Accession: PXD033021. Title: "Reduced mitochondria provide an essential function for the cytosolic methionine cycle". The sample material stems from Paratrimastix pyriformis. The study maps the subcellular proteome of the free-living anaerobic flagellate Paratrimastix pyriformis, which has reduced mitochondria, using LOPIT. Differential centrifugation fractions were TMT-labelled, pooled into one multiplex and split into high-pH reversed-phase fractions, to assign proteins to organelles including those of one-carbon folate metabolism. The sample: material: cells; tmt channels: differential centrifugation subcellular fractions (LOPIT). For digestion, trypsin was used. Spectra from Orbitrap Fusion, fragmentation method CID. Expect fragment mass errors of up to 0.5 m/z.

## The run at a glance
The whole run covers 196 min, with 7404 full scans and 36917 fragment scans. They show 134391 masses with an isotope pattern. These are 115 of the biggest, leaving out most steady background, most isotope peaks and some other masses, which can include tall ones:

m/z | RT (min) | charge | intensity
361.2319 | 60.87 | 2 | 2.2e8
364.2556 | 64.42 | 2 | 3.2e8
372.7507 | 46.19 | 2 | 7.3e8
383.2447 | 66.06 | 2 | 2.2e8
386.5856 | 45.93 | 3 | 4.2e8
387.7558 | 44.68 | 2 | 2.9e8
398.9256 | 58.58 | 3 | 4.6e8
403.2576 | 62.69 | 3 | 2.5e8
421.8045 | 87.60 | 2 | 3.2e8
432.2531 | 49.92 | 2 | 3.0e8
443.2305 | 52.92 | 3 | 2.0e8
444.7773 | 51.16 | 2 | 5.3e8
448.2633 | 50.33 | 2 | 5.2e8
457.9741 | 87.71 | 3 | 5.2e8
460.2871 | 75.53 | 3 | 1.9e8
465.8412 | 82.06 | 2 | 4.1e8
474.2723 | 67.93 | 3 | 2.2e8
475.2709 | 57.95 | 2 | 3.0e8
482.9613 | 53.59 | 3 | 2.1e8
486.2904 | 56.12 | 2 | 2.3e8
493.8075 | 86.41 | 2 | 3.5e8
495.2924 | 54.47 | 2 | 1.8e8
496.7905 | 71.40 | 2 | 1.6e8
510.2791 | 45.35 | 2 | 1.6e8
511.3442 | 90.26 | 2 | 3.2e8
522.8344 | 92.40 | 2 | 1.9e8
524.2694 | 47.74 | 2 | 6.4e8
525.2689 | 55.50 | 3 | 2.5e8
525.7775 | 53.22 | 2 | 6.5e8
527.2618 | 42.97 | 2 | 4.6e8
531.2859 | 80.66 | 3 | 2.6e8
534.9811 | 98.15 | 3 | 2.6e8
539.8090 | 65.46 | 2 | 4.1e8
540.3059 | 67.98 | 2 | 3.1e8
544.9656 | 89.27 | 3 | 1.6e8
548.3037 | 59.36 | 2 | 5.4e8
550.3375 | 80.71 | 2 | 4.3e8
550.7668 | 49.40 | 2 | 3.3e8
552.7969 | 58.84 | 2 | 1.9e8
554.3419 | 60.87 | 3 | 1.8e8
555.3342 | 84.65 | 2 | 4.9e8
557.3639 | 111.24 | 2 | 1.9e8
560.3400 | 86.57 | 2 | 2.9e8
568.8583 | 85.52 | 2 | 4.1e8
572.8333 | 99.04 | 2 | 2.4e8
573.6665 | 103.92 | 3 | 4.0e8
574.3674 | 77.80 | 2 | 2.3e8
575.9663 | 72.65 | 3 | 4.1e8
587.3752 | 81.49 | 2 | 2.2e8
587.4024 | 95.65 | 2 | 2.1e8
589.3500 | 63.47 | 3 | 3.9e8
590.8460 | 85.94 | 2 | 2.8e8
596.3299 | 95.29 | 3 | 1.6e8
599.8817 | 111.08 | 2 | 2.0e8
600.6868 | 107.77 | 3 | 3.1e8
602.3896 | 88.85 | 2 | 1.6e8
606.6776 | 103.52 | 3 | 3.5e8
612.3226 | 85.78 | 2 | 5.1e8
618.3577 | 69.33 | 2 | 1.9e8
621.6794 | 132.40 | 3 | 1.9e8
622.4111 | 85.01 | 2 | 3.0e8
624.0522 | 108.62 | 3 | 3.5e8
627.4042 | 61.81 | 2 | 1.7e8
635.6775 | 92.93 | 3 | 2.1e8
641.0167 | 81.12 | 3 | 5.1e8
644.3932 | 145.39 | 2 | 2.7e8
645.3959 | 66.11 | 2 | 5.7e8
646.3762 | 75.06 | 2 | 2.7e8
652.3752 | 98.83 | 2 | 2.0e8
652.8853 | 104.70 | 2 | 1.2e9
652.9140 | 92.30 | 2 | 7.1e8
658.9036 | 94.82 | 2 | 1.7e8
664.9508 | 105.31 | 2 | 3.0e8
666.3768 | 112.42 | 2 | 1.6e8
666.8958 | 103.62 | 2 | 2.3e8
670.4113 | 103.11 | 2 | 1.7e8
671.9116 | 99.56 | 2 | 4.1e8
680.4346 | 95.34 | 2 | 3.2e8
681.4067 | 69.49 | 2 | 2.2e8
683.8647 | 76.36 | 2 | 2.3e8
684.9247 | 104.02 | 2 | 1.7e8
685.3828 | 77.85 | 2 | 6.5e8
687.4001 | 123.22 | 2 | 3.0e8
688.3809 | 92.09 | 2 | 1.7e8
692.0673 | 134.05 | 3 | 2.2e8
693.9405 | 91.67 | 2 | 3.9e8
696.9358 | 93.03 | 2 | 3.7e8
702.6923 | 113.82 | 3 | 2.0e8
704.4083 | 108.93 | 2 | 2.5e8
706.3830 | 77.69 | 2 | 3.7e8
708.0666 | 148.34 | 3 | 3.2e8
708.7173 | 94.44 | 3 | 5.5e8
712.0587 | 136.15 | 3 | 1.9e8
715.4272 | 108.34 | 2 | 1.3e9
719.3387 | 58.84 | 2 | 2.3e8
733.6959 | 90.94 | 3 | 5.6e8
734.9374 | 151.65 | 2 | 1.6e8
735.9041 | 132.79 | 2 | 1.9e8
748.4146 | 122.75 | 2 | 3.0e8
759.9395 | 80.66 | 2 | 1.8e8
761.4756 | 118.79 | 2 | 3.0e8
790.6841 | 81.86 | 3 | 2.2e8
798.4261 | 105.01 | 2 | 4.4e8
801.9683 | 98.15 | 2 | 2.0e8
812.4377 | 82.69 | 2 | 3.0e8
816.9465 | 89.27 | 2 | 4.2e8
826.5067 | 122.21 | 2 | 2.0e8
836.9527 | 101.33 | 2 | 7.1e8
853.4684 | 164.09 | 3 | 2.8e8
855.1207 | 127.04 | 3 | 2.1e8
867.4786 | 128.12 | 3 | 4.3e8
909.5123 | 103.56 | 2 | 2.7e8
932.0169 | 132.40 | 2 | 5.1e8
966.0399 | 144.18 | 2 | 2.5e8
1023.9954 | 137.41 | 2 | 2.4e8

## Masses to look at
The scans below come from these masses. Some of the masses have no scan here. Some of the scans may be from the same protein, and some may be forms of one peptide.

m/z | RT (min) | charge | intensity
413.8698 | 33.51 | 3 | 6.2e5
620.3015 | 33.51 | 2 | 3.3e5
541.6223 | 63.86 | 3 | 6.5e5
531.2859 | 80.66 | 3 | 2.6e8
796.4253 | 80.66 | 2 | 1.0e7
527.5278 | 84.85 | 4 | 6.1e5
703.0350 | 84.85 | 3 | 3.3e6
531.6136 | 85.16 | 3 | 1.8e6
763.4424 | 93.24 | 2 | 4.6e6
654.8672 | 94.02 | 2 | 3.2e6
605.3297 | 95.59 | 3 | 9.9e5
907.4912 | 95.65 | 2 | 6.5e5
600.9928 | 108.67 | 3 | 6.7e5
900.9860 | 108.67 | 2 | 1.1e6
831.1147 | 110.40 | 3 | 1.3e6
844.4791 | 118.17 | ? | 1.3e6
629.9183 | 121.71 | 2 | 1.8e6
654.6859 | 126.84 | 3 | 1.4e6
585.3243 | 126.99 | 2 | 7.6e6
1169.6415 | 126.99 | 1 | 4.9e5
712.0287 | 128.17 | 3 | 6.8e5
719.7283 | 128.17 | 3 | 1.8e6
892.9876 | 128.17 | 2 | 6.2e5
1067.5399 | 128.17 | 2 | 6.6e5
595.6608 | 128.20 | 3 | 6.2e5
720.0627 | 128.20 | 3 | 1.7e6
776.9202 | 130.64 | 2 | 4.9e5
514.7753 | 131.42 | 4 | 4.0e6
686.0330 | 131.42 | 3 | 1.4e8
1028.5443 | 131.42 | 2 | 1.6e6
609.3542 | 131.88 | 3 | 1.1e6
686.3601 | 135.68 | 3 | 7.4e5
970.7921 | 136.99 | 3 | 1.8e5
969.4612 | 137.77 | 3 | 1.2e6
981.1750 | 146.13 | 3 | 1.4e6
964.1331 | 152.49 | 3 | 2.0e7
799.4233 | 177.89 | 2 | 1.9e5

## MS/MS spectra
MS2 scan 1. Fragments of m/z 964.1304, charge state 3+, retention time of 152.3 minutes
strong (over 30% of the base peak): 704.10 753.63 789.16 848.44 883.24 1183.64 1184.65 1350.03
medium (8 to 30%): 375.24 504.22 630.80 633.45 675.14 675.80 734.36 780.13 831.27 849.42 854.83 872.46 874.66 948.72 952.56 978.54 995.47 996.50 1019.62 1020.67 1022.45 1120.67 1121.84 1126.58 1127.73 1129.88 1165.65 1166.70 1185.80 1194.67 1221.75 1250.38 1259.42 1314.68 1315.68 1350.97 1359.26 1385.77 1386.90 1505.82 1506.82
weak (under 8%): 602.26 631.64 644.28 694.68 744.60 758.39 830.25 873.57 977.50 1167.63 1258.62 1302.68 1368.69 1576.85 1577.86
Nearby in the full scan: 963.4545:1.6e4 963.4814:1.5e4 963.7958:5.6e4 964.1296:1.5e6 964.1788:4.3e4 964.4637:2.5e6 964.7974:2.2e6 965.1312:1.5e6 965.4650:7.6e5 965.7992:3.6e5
Assigned peaks:
789.16,b13++
753.63,b12++
883.24,b15++
1350.03,b23-H2O++
1183.64,y10
704.10,b11++
1184.65,y10 isotope
848.44,y7
995.47,y8
854.83,b14++
1129.88,b19++
1019.62,b6
948.72,b16++
1126.58,y9
1022.45,b17++
1120.67,b7
504.22,y4
1506.82,b12 isotope
996.50,y8 isotope
1505.82,b12
734.36,y6
1121.84,b7 isotope
1314.68,y11
1020.67,b6 isotope
1127.73,y9 isotope
780.13,b13-H2O++
633.45,y5
375.24,y3
1385.77,y12
849.42,y7 isotope
872.46,b5
978.54,y8-NH3
1221.75,b8
758.39,b4
1576.85,b13
1368.69,y12-NH3
744.60,b12-H2O++
1577.86,b13 isotope
1258.62,b21++
977.50,y8-H2O
644.28,b3
Candidate: [TMT6plex]-WEVNNFTTGAGVAMGMFNTEESIR
Assignment confidence: 0.99
Also possible: nothing close
Source protein: Isocitrate dehydrogenase [NADP] (PAPYR_1538, A0ABQ8USP9)

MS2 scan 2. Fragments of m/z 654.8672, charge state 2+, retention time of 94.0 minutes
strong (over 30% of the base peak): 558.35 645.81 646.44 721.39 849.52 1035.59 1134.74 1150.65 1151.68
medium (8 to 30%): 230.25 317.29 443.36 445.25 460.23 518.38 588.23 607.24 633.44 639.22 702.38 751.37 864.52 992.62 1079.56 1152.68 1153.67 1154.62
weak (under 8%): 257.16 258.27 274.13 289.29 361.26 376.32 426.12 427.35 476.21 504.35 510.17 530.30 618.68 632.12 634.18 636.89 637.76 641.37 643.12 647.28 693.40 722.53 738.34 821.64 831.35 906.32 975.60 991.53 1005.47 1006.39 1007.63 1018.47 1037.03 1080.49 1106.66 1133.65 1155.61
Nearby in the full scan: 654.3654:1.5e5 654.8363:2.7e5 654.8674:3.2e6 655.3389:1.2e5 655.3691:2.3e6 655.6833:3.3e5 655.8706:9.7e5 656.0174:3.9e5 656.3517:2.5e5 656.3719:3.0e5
Assigned peaks:
849.52,b5
645.81,prec-H2O++
1134.74,b7
558.35,b3
1035.59,b6
721.39,b4
992.62,y7
751.37,y5
864.52,y6
445.25,b2
317.29,b1
443.36,y3-NH3
460.23,y3
588.23,y4
1007.63,a6
289.29,a1
530.30,a3
722.53,b4 isotope
693.40,a4
376.32,y5++
257.16,y2-NH3
1106.66,a7
975.60,y7-NH3
1018.47,b6-NH3
274.13,y2
Candidate: [TMT6plex]-SQLYQWVR
Assignment confidence: 0.99
Also possible: nothing close
Source protein: alpha-amylase (PAPYR_9647, A0ABQ8U9J2)

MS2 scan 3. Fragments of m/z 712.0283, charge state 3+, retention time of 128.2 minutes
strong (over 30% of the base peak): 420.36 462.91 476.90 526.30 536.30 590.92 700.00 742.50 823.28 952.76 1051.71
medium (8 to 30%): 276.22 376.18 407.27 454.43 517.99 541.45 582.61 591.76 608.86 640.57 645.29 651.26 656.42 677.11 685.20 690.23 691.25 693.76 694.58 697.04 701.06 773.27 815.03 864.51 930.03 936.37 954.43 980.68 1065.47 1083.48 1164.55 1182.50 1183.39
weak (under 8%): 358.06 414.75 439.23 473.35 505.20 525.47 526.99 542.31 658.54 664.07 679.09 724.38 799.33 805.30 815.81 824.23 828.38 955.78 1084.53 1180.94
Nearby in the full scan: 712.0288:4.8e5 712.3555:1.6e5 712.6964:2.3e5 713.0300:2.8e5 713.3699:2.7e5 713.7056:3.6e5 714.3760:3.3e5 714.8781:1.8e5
Assigned peaks:
590.92,b9++
526.30,b8++
476.90,b7++
742.50,b5 or b12++
823.28,y7
420.36,b6++
536.30,y4
952.76,b7
1051.71,b8
1083.48,y9
954.43,y8
1182.50,y10
980.68,b16++
651.26,y5
864.51,b14++
656.42,b10++
407.27,y3
697.04,y12++
930.03,b15++
1065.47,y9-H2O
541.45,b3
276.22,y2
1164.55,y10-H2O
691.25,y6-NH3
1183.39,y10 isotope
936.37,y8-H2O
1084.53,y9 isotope
824.23,y7 isotope
805.30,y7-H2O
1180.94,b9
Candidate: [TMT6plex]-IVVSNPIVEMDGDEMTR
Assignment confidence: 0.99
Also possible: nothing close
Source protein: Isocitrate dehydrogenase [NADP] (PAPYR_1538, A0ABQ8USP9)

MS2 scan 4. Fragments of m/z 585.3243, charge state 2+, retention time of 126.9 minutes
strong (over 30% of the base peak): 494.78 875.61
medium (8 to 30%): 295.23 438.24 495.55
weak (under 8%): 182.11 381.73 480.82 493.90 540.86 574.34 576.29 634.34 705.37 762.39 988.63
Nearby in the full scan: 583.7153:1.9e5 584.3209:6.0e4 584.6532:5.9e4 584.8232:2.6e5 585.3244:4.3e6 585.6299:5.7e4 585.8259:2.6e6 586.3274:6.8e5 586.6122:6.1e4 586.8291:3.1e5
Assigned peaks:
875.61,b6
295.23,y2
762.39,b5
576.29,prec-H2O++
988.63,b7
182.11,y1
634.34,b3
705.37,b4
Candidate: [TMT6plex]-FQEAGIIY
Assignment confidence: 0.99
Also possible: nothing close
Source protein: Isocitrate dehydrogenase [NADP] (PAPYR_1538, A0ABQ8USP9)

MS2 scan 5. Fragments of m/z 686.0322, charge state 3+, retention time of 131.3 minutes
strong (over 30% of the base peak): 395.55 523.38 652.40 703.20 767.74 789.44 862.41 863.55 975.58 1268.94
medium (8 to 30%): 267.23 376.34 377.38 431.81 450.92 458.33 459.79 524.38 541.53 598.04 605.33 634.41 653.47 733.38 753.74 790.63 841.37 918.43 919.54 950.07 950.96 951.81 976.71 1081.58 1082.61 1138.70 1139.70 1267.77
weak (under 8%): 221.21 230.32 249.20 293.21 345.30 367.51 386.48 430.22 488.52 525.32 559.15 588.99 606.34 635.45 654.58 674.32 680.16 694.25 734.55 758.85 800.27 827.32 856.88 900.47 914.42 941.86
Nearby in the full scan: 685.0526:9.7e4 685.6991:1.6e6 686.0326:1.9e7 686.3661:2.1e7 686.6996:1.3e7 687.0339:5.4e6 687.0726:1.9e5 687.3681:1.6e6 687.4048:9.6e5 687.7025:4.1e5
Assigned peaks:
523.38,y2
767.74,b10++
652.40,y3
395.55,y4++
862.41,b5
703.20,b9++
789.44,y4
863.55,b5 isotope
975.58,b6
1267.77,b8
653.47,y3 isotope
524.38,y2 isotope
598.04,y7++
541.53,y6++
790.63,y4 isotope
376.34,y1
841.37,b11++
605.33,b3
733.38,b4
431.81,b5++
1138.70,b7
918.43,y5
1081.58,y6
458.33,b2
634.41,b8++ or y3-H2O
459.79,y5++
488.52,b6++
680.16,prec-H2O+++
345.30,b1
734.55,b4 isotope
606.34,b3 isotope
430.22,a2
900.47,y5-H2O
588.99,y7-H2O++
Candidate: [TMT6plex]-DIFQEIYEHEFK[TMT6plex]
Assignment confidence: 0.99
Also possible: nothing close
Source protein: Isocitrate dehydrogenase [NADP] (PAPYR_1538, A0ABQ8USP9)

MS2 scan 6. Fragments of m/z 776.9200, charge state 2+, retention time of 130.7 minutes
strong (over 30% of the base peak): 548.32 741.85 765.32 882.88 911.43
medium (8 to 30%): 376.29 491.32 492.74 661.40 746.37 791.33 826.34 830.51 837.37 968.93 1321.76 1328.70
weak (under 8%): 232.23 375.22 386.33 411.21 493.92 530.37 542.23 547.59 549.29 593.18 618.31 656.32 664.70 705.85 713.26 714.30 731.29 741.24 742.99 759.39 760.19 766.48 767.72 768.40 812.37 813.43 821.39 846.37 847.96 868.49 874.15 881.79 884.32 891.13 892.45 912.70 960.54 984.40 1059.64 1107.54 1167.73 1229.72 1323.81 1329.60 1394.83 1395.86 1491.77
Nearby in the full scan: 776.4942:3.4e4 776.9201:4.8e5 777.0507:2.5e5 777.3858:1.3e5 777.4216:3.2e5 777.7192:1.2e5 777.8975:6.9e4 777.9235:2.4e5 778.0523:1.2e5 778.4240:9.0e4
Assigned peaks:
1321.76,b10
661.40,b4
746.37,a5
960.54,b7
813.43,b6-H2O
232.23,y2
1167.73,y10
1059.64,b8
593.18,y5
386.33,b2
Candidate: [TMT6plex]-GVFQLGEVFDGR
Assignment confidence: 0.50
Also possible: none of these, probability 0.50
Source protein: alpha-amylase (PAPYR_9647, A0ABQ8U9J2), if the peptide is right

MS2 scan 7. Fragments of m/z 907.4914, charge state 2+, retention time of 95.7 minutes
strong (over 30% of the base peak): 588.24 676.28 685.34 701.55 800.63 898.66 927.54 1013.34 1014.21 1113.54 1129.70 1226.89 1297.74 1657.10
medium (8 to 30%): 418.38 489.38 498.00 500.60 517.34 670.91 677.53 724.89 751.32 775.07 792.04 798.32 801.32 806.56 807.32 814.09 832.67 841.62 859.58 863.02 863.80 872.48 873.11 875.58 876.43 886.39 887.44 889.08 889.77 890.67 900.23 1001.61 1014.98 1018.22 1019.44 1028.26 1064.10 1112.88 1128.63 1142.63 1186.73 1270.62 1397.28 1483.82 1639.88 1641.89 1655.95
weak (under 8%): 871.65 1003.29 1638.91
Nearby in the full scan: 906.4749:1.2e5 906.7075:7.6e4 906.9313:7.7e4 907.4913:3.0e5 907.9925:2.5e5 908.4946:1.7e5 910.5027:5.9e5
Assigned peaks:
898.66,prec-H2O++
1113.54,y9
685.34,y6
1129.70,b8
1297.74,y11
927.54,y8
588.24,b4
701.55,b5
1226.89,y10
887.44,b6
418.38,b2
1483.82,y13
489.38,a3
517.34,b3
859.58,a6
1001.61,b7
1186.73,b9
Candidate: [TMT6plex]-TSVALWNQGPQVER
Assignment confidence: 0.99
Also possible: nothing close
Source protein: alpha-amylase (PAPYR_9647, A0ABQ8U9J2)

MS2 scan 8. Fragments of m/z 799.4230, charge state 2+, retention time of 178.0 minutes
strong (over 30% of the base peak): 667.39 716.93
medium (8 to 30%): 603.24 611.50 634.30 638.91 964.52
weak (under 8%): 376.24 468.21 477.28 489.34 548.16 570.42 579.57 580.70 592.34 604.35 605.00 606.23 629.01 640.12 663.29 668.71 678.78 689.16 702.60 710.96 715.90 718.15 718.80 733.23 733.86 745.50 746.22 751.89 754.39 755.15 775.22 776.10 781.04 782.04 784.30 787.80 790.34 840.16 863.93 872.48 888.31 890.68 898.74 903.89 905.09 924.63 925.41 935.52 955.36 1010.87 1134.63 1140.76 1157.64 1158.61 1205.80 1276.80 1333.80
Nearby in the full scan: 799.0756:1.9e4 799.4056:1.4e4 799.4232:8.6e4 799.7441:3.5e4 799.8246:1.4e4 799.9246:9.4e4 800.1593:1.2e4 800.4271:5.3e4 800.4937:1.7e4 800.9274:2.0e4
Assigned peaks:
634.30,b3
964.52,y10
935.52,b6
1134.63,b8
1333.80,b11
592.34,y6
1276.80,b10
663.29,y7
1205.80,b9
Candidate: [TMT6plex]-AFWPGFAQAAGVF
Assignment confidence: 0.90
Also possible: nothing close
Source protein: alpha-amylase (PAPYR_9647, A0ABQ8U9J2)

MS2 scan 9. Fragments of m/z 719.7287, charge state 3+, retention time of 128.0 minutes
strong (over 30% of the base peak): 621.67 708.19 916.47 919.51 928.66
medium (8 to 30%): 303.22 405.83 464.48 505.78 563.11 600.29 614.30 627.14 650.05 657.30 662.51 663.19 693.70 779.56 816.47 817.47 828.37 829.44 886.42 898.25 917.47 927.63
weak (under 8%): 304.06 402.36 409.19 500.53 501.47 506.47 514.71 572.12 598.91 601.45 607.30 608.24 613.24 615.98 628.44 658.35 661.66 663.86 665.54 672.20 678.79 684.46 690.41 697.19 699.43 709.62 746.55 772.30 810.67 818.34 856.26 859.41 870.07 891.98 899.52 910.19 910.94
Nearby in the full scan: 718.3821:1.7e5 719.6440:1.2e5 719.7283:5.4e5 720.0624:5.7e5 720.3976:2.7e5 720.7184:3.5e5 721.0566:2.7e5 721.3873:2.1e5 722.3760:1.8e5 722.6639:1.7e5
Assigned peaks:
621.67,b10++
916.47,y9
303.22,y2
600.29,y5
917.47,y9 isotope
657.30,y6
927.63,b7
464.48,b7++
693.70,b12++
650.05,b11++
828.37,b6 or b15++
779.56,b14++
563.11,b9-H2O++
614.30,b4
601.45,y5 isotope
615.98,y12++
859.41,y8
665.54,y13++
658.35,y6 isotope
Candidate: [TMT6plex]-GDVLTLVTNVGSN[Deamidated]GPTVQR
Assignment confidence: 0.95
Also possible: nothing close
Source protein: alpha-amylase (PAPYR_9647, A0ABQ8U9J2)

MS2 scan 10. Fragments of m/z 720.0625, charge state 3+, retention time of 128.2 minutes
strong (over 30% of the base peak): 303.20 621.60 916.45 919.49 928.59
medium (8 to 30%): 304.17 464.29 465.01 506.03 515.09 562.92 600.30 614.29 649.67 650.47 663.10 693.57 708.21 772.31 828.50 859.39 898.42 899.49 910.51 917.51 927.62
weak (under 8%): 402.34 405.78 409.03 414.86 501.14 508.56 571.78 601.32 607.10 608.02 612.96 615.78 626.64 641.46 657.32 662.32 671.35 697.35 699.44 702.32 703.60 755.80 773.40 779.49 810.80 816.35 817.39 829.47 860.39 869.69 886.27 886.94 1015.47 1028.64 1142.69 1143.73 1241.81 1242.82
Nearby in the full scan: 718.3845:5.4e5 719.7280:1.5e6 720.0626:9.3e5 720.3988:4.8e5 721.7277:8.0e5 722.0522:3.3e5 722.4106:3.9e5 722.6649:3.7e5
Assigned peaks:
621.60,b10++
919.49,b17-H2O++
303.20,y2
916.45,y9
927.62,b7
917.51,y9 isotope
600.30,y5
693.57,b12++
464.29,b7++
828.50,b6
898.42,y9-H2O
614.29,b4
910.51,b7-NH3
649.67,b11++
772.31,y7 or y15++
859.39,y8
562.92,b9-H2O++
899.49,y9-H2O isotope
697.35,b5-H2O
829.47,b6 isotope
1241.81,b10
615.78,y12++
657.32,y6
1242.82,b10 isotope
601.32,y5 isotope
571.78,b9++
860.39,y8 isotope
1028.64,b8
779.49,b14++
1142.69,b9
1015.47,y10
Candidate: [TMT6plex]-GDVLTLVTNVGSN[Deamidated]GPTVQR isolated at M+1
Assignment confidence: 0.90
Also possible: nothing close
Source protein: alpha-amylase (PAPYR_9647, A0ABQ8U9J2)

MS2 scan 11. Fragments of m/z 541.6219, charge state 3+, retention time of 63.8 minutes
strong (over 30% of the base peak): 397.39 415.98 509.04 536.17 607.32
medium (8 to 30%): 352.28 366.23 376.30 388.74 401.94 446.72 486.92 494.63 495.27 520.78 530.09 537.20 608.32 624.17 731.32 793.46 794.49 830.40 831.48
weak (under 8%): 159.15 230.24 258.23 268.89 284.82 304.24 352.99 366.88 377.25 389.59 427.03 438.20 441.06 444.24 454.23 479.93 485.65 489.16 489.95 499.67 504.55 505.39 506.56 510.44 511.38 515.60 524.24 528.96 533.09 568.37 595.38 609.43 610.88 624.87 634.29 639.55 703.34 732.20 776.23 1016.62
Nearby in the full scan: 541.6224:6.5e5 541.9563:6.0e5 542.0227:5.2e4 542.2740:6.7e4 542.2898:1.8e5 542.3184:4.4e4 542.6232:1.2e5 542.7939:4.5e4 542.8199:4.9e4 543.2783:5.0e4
Assigned peaks:
509.04,b7++
415.98,b6++
607.32,y3
397.39,y4++
793.46,y4
830.40,b6
366.23,b5++
376.30,y1
608.32,y3 isotope
831.48,b6 isotope
794.49,y4 isotope
624.17,b9++
731.32,b5
446.72,y5++
511.38,b3
304.24,y3++
159.15,W immonium
377.25,y1 isotope
732.20,b5 isotope
454.23,b2
568.37,b4
1016.62,b7
Candidate: [TMT6plex]-SHGGYVWAC[Carbamidomethyl]K[TMT6plex]
Assignment confidence: 0.99
Also possible: nothing close
Source protein: Isocitrate dehydrogenase [NADP] (PAPYR_1538, A0ABQ8USP9)

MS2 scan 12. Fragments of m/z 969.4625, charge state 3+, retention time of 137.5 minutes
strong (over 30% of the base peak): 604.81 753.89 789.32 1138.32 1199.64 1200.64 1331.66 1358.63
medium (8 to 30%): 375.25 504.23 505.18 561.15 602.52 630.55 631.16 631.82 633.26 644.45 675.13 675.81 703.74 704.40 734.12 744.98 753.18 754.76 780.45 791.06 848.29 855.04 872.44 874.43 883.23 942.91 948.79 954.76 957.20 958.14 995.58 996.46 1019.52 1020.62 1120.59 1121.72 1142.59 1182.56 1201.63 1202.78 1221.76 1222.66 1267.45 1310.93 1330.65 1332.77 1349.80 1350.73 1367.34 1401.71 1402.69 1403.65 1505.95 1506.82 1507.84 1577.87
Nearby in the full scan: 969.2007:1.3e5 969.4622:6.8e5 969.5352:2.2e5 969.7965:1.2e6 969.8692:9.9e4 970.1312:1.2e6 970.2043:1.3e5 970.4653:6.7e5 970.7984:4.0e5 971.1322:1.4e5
Relative to scan 1, this peptide measures about 16.00 Da heavier. The peaks in common include that scan's b12, b13++, b15++, y3, y4, y5, y7 and y8. Moved by the same mass: scan 1's y9 to 1142.59, y10 to 1199.64, y11 to 1330.65, y12 to 1401.71.
Assigned peaks:
789.32,b13++
1199.64,y10
1331.66,b10-H2O
1349.80,b10
848.29,y7
1019.52,b6
504.23,y4
1505.95,b12
883.23,b15++
1330.65,y11
995.58,y8
1142.59,y9
1332.77,b10-H2O isotope
1120.59,b7
872.44,b5
633.26,y5
1350.73,b10 isotope
1401.71,y12
375.25,y3
1182.56,y10-NH3
644.45,b3
1221.76,b8
1222.66,b8 isotope
Candidate: [TMT6plex]-WEVNNFTTGAGVAMGM[Oxidation]FNTEESIR
Assignment confidence: 0.99
Also possible: nothing close
Source protein: Isocitrate dehydrogenase [NADP] (PAPYR_1538, A0ABQ8USP9)

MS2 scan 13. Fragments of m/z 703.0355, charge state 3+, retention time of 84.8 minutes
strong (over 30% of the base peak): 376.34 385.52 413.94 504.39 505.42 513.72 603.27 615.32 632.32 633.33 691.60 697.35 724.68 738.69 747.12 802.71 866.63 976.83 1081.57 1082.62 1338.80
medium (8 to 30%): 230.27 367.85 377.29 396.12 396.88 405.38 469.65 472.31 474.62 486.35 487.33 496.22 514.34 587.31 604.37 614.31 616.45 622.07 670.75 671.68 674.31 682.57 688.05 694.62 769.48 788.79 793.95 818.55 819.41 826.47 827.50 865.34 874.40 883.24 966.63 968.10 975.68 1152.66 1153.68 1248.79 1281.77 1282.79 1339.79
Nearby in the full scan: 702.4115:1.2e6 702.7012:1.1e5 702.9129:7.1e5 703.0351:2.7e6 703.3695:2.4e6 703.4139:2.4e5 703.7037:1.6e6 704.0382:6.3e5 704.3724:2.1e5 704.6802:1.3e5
Assigned peaks:
632.32,y3 or b9-H2O++
504.39,y2
802.71,b12++
738.69,b11++
866.63,b13++
376.34,y1
1081.57,b7
603.27,b3
697.35,prec-H2O+++
513.72,y7++
413.94,y5++
385.52,y4++
1338.80,b10
1339.79,b10 isotope
826.47,y5
1281.77,b9
487.33,y2-NH3
472.31,b2
865.34,b5
818.55,y12++
604.37,b3 isotope
769.48,y4
883.24,y13++
622.07,y9++
827.50,y5 isotope
614.31,y3-H2O
377.29,y1 isotope
1152.66,b8
966.63,b6
486.35,y2-H2O
Candidate: [TMT6plex]-LEMVYTDAEGHQQK[TMT6plex]
Assignment confidence: 0.99
Also possible: nothing close
Source protein: Isocitrate dehydrogenase [NADP] (PAPYR_1538, A0ABQ8USP9)

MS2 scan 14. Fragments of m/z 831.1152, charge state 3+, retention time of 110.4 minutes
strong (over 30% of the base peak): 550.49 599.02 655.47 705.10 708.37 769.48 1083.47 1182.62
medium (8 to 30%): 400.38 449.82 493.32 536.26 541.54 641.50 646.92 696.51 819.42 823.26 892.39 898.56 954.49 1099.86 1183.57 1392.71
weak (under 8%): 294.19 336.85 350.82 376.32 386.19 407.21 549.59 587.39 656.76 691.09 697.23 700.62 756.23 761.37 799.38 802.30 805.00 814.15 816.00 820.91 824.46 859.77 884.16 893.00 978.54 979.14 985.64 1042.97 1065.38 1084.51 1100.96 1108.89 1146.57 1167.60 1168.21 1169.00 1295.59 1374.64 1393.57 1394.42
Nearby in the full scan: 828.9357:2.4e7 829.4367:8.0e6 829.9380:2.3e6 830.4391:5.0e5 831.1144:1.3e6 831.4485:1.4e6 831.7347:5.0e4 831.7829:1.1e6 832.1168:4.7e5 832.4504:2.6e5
Compared with scan 3, this peptide measures about 357.26 Da heavier. Shared peaks include that scan's y3, y4, y7, y8, y9 and y10. Shifted by that mass, divided by the ion's charge: scan 3's b3 to 898.56 (b4 here), b6++ to 599.02 (b7++ here), b7++ to 655.47 (b8++ here), b8++ to 705.10 (b9++ here), b9++ to 769.48 (b10++ here).
Assigned peaks:
550.49,b6++
655.47,b8++
705.10,b9++
1182.62,y10
769.48,b10++
1083.47,y9
708.37,y6
599.02,b7++
954.49,y8
536.26,y4
1392.71,y12
1099.86,b6
892.39,b12++
823.26,y7
400.38,b3++
449.82,b4++
1183.57,y10 isotope
493.32,b5++
898.56,b4
985.64,b5
350.82,b2++
1084.51,y9 isotope
1100.96,b6 isotope
978.54,b14++
1295.59,y11
1374.64,y12-H2O
407.21,y3
1393.57,y12 isotope
700.62,b2
587.39,b1
1108.89,b16++
Candidate: [TMT6plex]-K[TMT6plex]IVVSNPIVEMDGDEMTR
Assignment confidence: 0.99
Also possible: nothing close
Source protein: Isocitrate dehydrogenase [NADP] (PAPYR_1538, A0ABQ8USP9)

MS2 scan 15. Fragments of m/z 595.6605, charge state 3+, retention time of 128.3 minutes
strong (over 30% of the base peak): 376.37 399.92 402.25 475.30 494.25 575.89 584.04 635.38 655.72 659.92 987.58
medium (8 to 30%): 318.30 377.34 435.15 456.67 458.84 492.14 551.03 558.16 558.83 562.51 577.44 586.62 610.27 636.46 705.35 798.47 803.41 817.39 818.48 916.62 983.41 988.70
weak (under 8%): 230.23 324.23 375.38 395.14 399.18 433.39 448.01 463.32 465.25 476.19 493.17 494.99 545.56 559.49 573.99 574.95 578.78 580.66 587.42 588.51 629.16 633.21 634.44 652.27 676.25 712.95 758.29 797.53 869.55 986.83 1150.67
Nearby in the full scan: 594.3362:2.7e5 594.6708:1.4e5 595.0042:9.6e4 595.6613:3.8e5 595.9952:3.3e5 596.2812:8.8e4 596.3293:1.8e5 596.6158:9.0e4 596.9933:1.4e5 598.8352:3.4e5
Assigned peaks:
376.37,y1
575.89,b8++
475.30,y2
987.58,b7
635.38,y3
655.72,b9++
494.25,b7++
399.92,y4++
705.35,b10++
458.84,b6++
916.62,b6
798.47,y4
435.15,y5++
817.39,b5
988.70,b7 isotope
318.30,y3++
818.48,b5 isotope
377.34,y1 isotope
636.46,y3 isotope
869.55,y5
1150.67,b8
476.19,y2 isotope
Candidate: [TMT6plex]-LIDDMVAYC[Carbamidomethyl]VK[TMT6plex]
Assignment confidence: 0.99
Also possible: nothing close
Source protein: Isocitrate dehydrogenase [NADP] (PAPYR_1538, A0ABQ8USP9)

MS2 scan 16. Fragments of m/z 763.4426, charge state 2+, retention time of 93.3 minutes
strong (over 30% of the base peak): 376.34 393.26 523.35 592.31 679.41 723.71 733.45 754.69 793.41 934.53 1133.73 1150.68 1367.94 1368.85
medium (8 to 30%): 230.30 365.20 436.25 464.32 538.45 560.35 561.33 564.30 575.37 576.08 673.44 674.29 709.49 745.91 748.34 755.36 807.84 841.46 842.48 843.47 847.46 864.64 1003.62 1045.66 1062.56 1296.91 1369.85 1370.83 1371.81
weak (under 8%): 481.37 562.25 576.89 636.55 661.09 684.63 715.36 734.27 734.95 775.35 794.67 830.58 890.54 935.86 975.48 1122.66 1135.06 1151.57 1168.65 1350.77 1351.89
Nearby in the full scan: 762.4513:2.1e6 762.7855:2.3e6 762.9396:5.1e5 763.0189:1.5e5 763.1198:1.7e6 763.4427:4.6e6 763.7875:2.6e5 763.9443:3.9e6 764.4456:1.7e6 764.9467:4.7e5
Assigned peaks:
733.45,y4
793.41,b5
754.69,prec-H2O++
1133.73,y8
592.31,b3
934.53,y6
393.26,b1
376.34,y1
523.35,y2
1150.68,b8
679.41,b4
464.32,b2
847.46,y5
1062.56,y7
1003.62,b7
365.20,a1
575.37,b3-NH3
1045.66,y7-NH3
564.30,a3
436.25,a2
975.48,a7
775.35,b5-H2O
1122.66,a8
636.55,y3
830.58,y5-NH3
734.27,y4 isotope
1151.57,b8 isotope
890.54,b6
Candidate: [TMT6plex]-YAQSNPLFK[TMT6plex]
Assignment confidence: 0.99
Also possible: nothing close
Source protein: alpha-amylase (PAPYR_9647, A0ABQ8U9J2)

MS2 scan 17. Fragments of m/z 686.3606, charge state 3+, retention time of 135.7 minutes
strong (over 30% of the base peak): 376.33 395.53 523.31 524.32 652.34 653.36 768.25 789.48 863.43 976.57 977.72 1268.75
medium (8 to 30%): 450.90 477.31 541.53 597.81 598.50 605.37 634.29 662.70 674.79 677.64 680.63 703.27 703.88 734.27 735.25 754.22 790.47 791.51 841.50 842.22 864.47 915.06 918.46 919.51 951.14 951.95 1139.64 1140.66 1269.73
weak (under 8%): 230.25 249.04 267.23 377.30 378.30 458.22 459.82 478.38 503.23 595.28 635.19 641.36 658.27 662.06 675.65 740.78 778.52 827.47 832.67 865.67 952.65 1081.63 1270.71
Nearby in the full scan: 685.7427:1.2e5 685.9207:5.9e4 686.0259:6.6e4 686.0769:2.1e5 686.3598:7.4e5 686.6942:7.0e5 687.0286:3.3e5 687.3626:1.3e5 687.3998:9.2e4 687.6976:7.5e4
Relative to scan 5, this peptide measures about 0.99 Da heavier. Shared peaks include scan 5's y3, y4, y4++, y5, y5++, y6, y6++ and y7++.
Assigned peaks:
768.25,b10++
523.31,y2
652.34,y3
395.53,y4++
863.43,b5
976.57,b6
789.48,y4
376.33,y1
524.32,y2 isotope
653.36,y3 isotope
1268.75,b8
977.72,b6 isotope
703.27,b9++
597.81,y7++
1269.73,b8 isotope
864.47,b5 isotope
841.50,b11++
680.63,prec-H2O+++
541.53,y6++
734.27,b4
605.37,b3
918.46,y5
1139.64,b7
662.70,y8++
377.30,y1 isotope
458.22,b2
1081.63,y6
459.82,y5++
Candidate: [TMT6plex]-DIFQ[Deamidated]EIYEHEFK[TMT6plex]
Assignment confidence: 0.98
Also possible: nothing close
Source protein: Isocitrate dehydrogenase [NADP] (PAPYR_1538, A0ABQ8USP9)

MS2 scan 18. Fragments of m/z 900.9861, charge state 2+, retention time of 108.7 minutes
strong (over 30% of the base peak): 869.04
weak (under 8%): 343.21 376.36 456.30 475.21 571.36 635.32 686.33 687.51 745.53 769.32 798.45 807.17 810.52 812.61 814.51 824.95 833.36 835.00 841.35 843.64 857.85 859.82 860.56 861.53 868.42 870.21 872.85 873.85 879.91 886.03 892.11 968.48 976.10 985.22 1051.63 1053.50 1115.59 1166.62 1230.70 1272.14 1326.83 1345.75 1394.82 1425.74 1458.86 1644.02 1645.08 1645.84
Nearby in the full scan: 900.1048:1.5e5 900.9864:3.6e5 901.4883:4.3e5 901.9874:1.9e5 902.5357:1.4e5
Against scan 15, this peptide measures about 16.00 Da heavier. The peaks in common include scan 15's y1 and y3. Moved by the same mass: that scan's b8 to 1166.62.
Assigned peaks:
869.04,y5
870.21,y5 isotope
686.33,b4
571.36,b3
892.11,prec-H2O++
1166.62,b8
376.36,y1
1230.70,y8
635.32,y3
1115.59,y7
1345.75,y9
687.51,b4 isotope
1425.74,b10
Candidate: [TMT6plex]-LIDDM[Oxidation]VAYC[Carbamidomethyl]VK[TMT6plex]
Assignment confidence: 0.99
Also possible: nothing close
Source protein: Isocitrate dehydrogenase [NADP] (PAPYR_1538, A0ABQ8USP9)

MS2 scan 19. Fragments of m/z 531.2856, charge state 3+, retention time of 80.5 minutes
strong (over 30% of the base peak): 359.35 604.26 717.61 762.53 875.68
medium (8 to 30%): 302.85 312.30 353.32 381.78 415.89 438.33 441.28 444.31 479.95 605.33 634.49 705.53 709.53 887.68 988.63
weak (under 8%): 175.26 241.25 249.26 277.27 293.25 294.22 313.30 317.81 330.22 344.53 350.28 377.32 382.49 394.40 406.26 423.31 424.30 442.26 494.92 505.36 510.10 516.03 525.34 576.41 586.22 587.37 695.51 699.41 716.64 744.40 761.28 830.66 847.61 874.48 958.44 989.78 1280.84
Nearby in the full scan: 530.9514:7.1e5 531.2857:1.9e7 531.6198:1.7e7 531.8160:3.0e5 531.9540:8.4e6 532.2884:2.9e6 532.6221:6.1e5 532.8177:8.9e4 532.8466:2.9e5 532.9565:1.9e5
Against scan 4, the neutral mass is about 422.20 Da heavier. The peaks in common include scan 4's b3, b4, b5, b6 and b7. Shifted by that mass: that scan's y1 to 604.26 (y4 here), y2 to 717.61 (y5 here).
Assigned peaks:
604.26,y4
762.53,b5
717.61,y5
875.68,b6
359.35,y5++
634.49,b3
441.28,y3
605.33,y4 isotope
312.30,y2
705.53,b4
381.78,b5++
444.31,y7++
887.68,y7
479.95,y8++
353.32,b4++
438.33,b6++
302.85,y4++
988.63,b7
415.89,y6++
709.53,b10++
494.92,b7++
505.36,b2
830.66,y6
317.81,b3++
175.26,y1
424.30,y3-NH3
989.78,b7 isotope
377.32,b1
442.26,y3 isotope
294.22,y2-H2O
1280.84,b9
Candidate: [TMT6plex]-FQEAGIIYEHR
Assignment confidence: 0.99
Also possible: nothing close
Source protein: Isocitrate dehydrogenase [NADP] (PAPYR_1538, A0ABQ8USP9)

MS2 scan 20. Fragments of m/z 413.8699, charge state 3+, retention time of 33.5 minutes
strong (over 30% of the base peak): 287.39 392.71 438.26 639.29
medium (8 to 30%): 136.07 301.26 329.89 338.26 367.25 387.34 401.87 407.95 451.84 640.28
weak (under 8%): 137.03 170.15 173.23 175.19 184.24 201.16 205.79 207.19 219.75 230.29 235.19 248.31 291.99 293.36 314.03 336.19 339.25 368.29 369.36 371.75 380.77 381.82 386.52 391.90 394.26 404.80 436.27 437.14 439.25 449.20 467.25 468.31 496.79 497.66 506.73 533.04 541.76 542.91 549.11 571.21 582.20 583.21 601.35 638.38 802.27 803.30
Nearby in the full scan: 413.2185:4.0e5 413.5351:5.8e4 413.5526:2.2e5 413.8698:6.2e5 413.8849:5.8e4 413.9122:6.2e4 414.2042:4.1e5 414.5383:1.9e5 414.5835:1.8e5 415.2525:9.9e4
Assigned peaks:
392.71,y6-H2O++
639.29,y5
438.26,b2
367.25,b1
387.34,b5++
451.84,b6++
338.26,y2
136.07,Y immonium
301.26,b3++
401.87,y6++
640.28,y5 isotope
407.95,prec-H2O+++
329.89,b4++
467.25,y3
439.25,b2 isotope
582.20,y4
802.27,y6
437.14,y7++
219.75,b2++
368.29,b1 isotope
184.24,b1++
601.35,b3
468.31,y3 isotope
175.19,y1
583.21,y4 isotope
803.30,y6 isotope
Candidate: [TMT6plex]-HAYGDQ[Deamidated]YR
Assignment confidence: 0.99
Also possible: nothing close
Source protein: Isocitrate dehydrogenase [NADP] (PAPYR_1538, A0ABQ8USP9)

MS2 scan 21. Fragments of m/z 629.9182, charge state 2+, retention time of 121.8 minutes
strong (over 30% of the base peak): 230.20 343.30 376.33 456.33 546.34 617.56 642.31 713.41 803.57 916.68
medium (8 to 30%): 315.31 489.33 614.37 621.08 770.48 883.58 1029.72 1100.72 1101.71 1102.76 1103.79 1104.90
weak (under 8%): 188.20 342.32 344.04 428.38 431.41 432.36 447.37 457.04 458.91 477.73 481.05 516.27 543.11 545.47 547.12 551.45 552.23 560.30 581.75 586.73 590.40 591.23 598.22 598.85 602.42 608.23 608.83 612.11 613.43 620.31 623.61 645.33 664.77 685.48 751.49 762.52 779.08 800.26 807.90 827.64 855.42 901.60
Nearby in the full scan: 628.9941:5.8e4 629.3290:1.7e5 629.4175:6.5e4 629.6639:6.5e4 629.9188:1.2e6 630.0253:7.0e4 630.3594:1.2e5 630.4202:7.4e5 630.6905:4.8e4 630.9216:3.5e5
Assigned peaks:
803.57,y5
916.68,y6
617.56,y4
456.33,b2
546.34,y3
343.30,b1
376.33,y1
713.41,b4
642.31,b3
315.31,a1
883.58,b6
770.48,b5
621.08,prec-H2O++
489.33,y2
614.37,a3
428.38,a2
685.48,a4
458.91,y6++
Candidate: [TMT6plex]-ILWAGIK[TMT6plex]
Assignment confidence: 0.99
Also possible: nothing close
Source protein: Isocitrate dehydrogenase [NADP] (PAPYR_1538, A0ABQ8USP9)

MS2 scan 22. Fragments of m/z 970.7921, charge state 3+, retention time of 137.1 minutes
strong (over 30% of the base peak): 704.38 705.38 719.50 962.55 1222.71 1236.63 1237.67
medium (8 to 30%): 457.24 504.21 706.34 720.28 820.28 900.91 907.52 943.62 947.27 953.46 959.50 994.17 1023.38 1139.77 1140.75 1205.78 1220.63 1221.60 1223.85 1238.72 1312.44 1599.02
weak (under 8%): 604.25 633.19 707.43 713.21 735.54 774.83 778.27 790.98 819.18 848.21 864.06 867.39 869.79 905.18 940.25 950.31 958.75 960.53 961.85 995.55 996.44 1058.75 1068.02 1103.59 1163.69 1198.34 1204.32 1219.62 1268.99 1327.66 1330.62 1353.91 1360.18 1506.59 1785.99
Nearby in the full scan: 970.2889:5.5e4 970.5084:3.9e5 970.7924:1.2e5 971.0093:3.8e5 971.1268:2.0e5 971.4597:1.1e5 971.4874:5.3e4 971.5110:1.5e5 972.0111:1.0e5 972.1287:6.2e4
Assigned peaks:
1023.38,b6
504.21,y4
1312.44,b22++ or y11-H2O
1139.77,b19++
958.75,b16++
790.98,b13++
633.19,y5
1204.32,b20++
1330.62,y11
Candidate: [TMT6plex]-W[Trp->Kynurenin]EVNNFTTGAGVAM[Oxidation]GMFNTEESIR
Assignment confidence: 0.20
Also possible: [TMT6plex]-W[Trp->Kynurenin]EVNNFTTGAGVAMGM[Oxidation]FNTEESIR, probability 0.10; none of these, probability 0.70
Source protein: Isocitrate dehydrogenase [NADP] (PAPYR_1538, A0ABQ8USP9), if the peptide is right

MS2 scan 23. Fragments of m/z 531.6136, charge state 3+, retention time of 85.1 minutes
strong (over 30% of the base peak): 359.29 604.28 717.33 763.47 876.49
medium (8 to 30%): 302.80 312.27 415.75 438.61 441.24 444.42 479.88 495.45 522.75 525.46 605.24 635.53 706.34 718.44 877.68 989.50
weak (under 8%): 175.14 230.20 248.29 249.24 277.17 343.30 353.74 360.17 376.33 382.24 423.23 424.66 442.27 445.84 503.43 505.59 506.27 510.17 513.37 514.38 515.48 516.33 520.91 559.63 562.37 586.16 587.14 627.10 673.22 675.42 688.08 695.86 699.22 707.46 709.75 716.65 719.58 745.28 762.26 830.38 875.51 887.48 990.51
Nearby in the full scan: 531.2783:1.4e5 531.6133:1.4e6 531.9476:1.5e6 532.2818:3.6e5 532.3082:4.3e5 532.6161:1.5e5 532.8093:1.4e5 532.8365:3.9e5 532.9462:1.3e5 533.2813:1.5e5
Against scan 19, the neutral mass is about 0.98 Da heavier. Recurring here: that scan's y4++, y5, y5++, y6, y6++, y7, y7++ and y8++.
Assigned peaks:
604.28,y4
763.47,b5
876.49,b6
717.33,y5
359.29,y5++
441.24,y3
605.24,y4 isotope
635.53,b3
312.27,y2
718.44,y5 isotope
302.80,y4++
444.42,y7++
877.68,b6 isotope
479.88,y8++
706.34,b4
989.50,b7
495.45,b7++
438.61,b6++
415.75,y6++
382.24,b5++
175.14,y1
887.48,y7
990.51,b7 isotope
442.27,y3 isotope
506.27,b2
423.23,y3-H2O
830.38,y6
707.46,b4 isotope
Candidate: [TMT6plex]-FQ[Deamidated]EAGIIYEHR
Assignment confidence: 0.95
Also possible: nothing close
Source protein: Isocitrate dehydrogenase [NADP] (PAPYR_1538, A0ABQ8USP9)

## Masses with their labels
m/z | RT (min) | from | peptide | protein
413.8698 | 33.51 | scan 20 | [TMT6plex]-HAYGDQ[Deamidated]YR | Isocitrate dehydrogenase [NADP] (A0ABQ8USP9)
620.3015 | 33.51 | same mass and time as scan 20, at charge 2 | [TMT6plex]-HAYGDQ[Deamidated]YR | Isocitrate dehydrogenase [NADP] (A0ABQ8USP9)
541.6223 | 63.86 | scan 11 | [TMT6plex]-SHGGYVWAC[Carbamidomethyl]K[TMT6plex] | Isocitrate dehydrogenase [NADP] (A0ABQ8USP9)
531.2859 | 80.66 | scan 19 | [TMT6plex]-FQEAGIIYEHR | Isocitrate dehydrogenase [NADP] (A0ABQ8USP9)
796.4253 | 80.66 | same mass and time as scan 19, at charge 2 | [TMT6plex]-FQEAGIIYEHR | Isocitrate dehydrogenase [NADP] (A0ABQ8USP9)
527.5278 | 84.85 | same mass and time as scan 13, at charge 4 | [TMT6plex]-LEMVYTDAEGHQQK[TMT6plex] | Isocitrate dehydrogenase [NADP] (A0ABQ8USP9)
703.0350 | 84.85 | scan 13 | [TMT6plex]-LEMVYTDAEGHQQK[TMT6plex] | Isocitrate dehydrogenase [NADP] (A0ABQ8USP9)
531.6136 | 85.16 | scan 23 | [TMT6plex]-FQ[Deamidated]EAGIIYEHR | Isocitrate dehydrogenase [NADP] (A0ABQ8USP9)
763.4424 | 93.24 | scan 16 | [TMT6plex]-YAQSNPLFK[TMT6plex] | alpha-amylase (A0ABQ8U9J2)
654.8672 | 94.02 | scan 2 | [TMT6plex]-SQLYQWVR | alpha-amylase (A0ABQ8U9J2)
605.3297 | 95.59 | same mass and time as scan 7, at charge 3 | [TMT6plex]-TSVALWNQGPQVER | alpha-amylase (A0ABQ8U9J2)
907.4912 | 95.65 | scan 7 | [TMT6plex]-TSVALWNQGPQVER | alpha-amylase (A0ABQ8U9J2)
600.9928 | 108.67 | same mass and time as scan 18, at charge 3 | [TMT6plex]-LIDDM[Oxidation]VAYC[Carbamidomethyl]VK[TMT6plex] | Isocitrate dehydrogenase [NADP] (A0ABQ8USP9)
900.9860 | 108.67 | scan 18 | [TMT6plex]-LIDDM[Oxidation]VAYC[Carbamidomethyl]VK[TMT6plex] | Isocitrate dehydrogenase [NADP] (A0ABQ8USP9)
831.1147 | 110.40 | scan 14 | [TMT6plex]-K[TMT6plex]IVVSNPIVEMDGDEMTR | Isocitrate dehydrogenase [NADP] (A0ABQ8USP9)
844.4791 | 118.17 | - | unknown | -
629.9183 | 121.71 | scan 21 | [TMT6plex]-ILWAGIK[TMT6plex] | Isocitrate dehydrogenase [NADP] (A0ABQ8USP9)
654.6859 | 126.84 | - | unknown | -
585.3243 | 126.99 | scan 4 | [TMT6plex]-FQEAGIIY | Isocitrate dehydrogenase [NADP] (A0ABQ8USP9)
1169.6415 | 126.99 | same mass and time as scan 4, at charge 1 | [TMT6plex]-FQEAGIIY | Isocitrate dehydrogenase [NADP] (A0ABQ8USP9)
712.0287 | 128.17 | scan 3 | [TMT6plex]-IVVSNPIVEMDGDEMTR | Isocitrate dehydrogenase [NADP] (A0ABQ8USP9)
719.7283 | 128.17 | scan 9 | [TMT6plex]-GDVLTLVTNVGSN[Deamidated]GPTVQR | alpha-amylase (A0ABQ8U9J2)
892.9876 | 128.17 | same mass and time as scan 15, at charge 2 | [TMT6plex]-LIDDMVAYC[Carbamidomethyl]VK[TMT6plex] | Isocitrate dehydrogenase [NADP] (A0ABQ8USP9)
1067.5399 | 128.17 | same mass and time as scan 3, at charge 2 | [TMT6plex]-IVVSNPIVEMDGDEMTR | Isocitrate dehydrogenase [NADP] (A0ABQ8USP9)
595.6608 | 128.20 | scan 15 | [TMT6plex]-LIDDMVAYC[Carbamidomethyl]VK[TMT6plex] | Isocitrate dehydrogenase [NADP] (A0ABQ8USP9)
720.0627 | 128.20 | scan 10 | [TMT6plex]-GDVLTLVTNVGSN[Deamidated]GPTVQR isolated at M+1 | alpha-amylase (A0ABQ8U9J2)
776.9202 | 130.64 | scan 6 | [TMT6plex]-GVFQLGEVFDGR (only a guess) | alpha-amylase (A0ABQ8U9J2), if the peptide is right
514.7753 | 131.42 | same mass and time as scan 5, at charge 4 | [TMT6plex]-DIFQEIYEHEFK[TMT6plex] | Isocitrate dehydrogenase [NADP] (A0ABQ8USP9)
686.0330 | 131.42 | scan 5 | [TMT6plex]-DIFQEIYEHEFK[TMT6plex] | Isocitrate dehydrogenase [NADP] (A0ABQ8USP9)
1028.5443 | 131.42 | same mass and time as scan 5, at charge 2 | [TMT6plex]-DIFQEIYEHEFK[TMT6plex] | Isocitrate dehydrogenase [NADP] (A0ABQ8USP9)
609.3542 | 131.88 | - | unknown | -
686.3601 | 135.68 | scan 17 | [TMT6plex]-DIFQ[Deamidated]EIYEHEFK[TMT6plex] | Isocitrate dehydrogenase [NADP] (A0ABQ8USP9)
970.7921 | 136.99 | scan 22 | [TMT6plex]-W[Trp->Kynurenin]EVNNFTTGAGVAM[Oxidation]GMFNTEESIR (only a guess) | Isocitrate dehydrogenase [NADP] (A0ABQ8USP9), if the peptide is right
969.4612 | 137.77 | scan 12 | [TMT6plex]-WEVNNFTTGAGVAMGM[Oxidation]FNTEESIR | Isocitrate dehydrogenase [NADP] (A0ABQ8USP9)
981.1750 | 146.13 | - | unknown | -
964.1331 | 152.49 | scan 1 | [TMT6plex]-WEVNNFTTGAGVAMGMFNTEESIR | Isocitrate dehydrogenase [NADP] (A0ABQ8USP9)
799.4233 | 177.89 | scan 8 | [TMT6plex]-AFWPGFAQAAGVF | alpha-amylase (A0ABQ8U9J2)

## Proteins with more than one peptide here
- Scans 1, 3, 4, 5, 11, 12, 13, 14, 15, 17, 18, 19, 20, 21 and 23: 11 peptides of Isocitrate dehydrogenase [NADP] (PAPYR_1538, A0ABQ8USP9). These scans cover residues 5-29, 135-142, 154-191, 226-237 and 240-271 of its 415 residues. Scan 22 may belong here too.
- Scans 2, 7, 8, 9, 10 and 16: 5 peptides of alpha-amylase (PAPYR_9647, A0ABQ8U9J2). These scans cover residues 191-198, 220-232, 357-365, 375-388 and 400-418 of its 468 residues. Scan 6 may belong here too.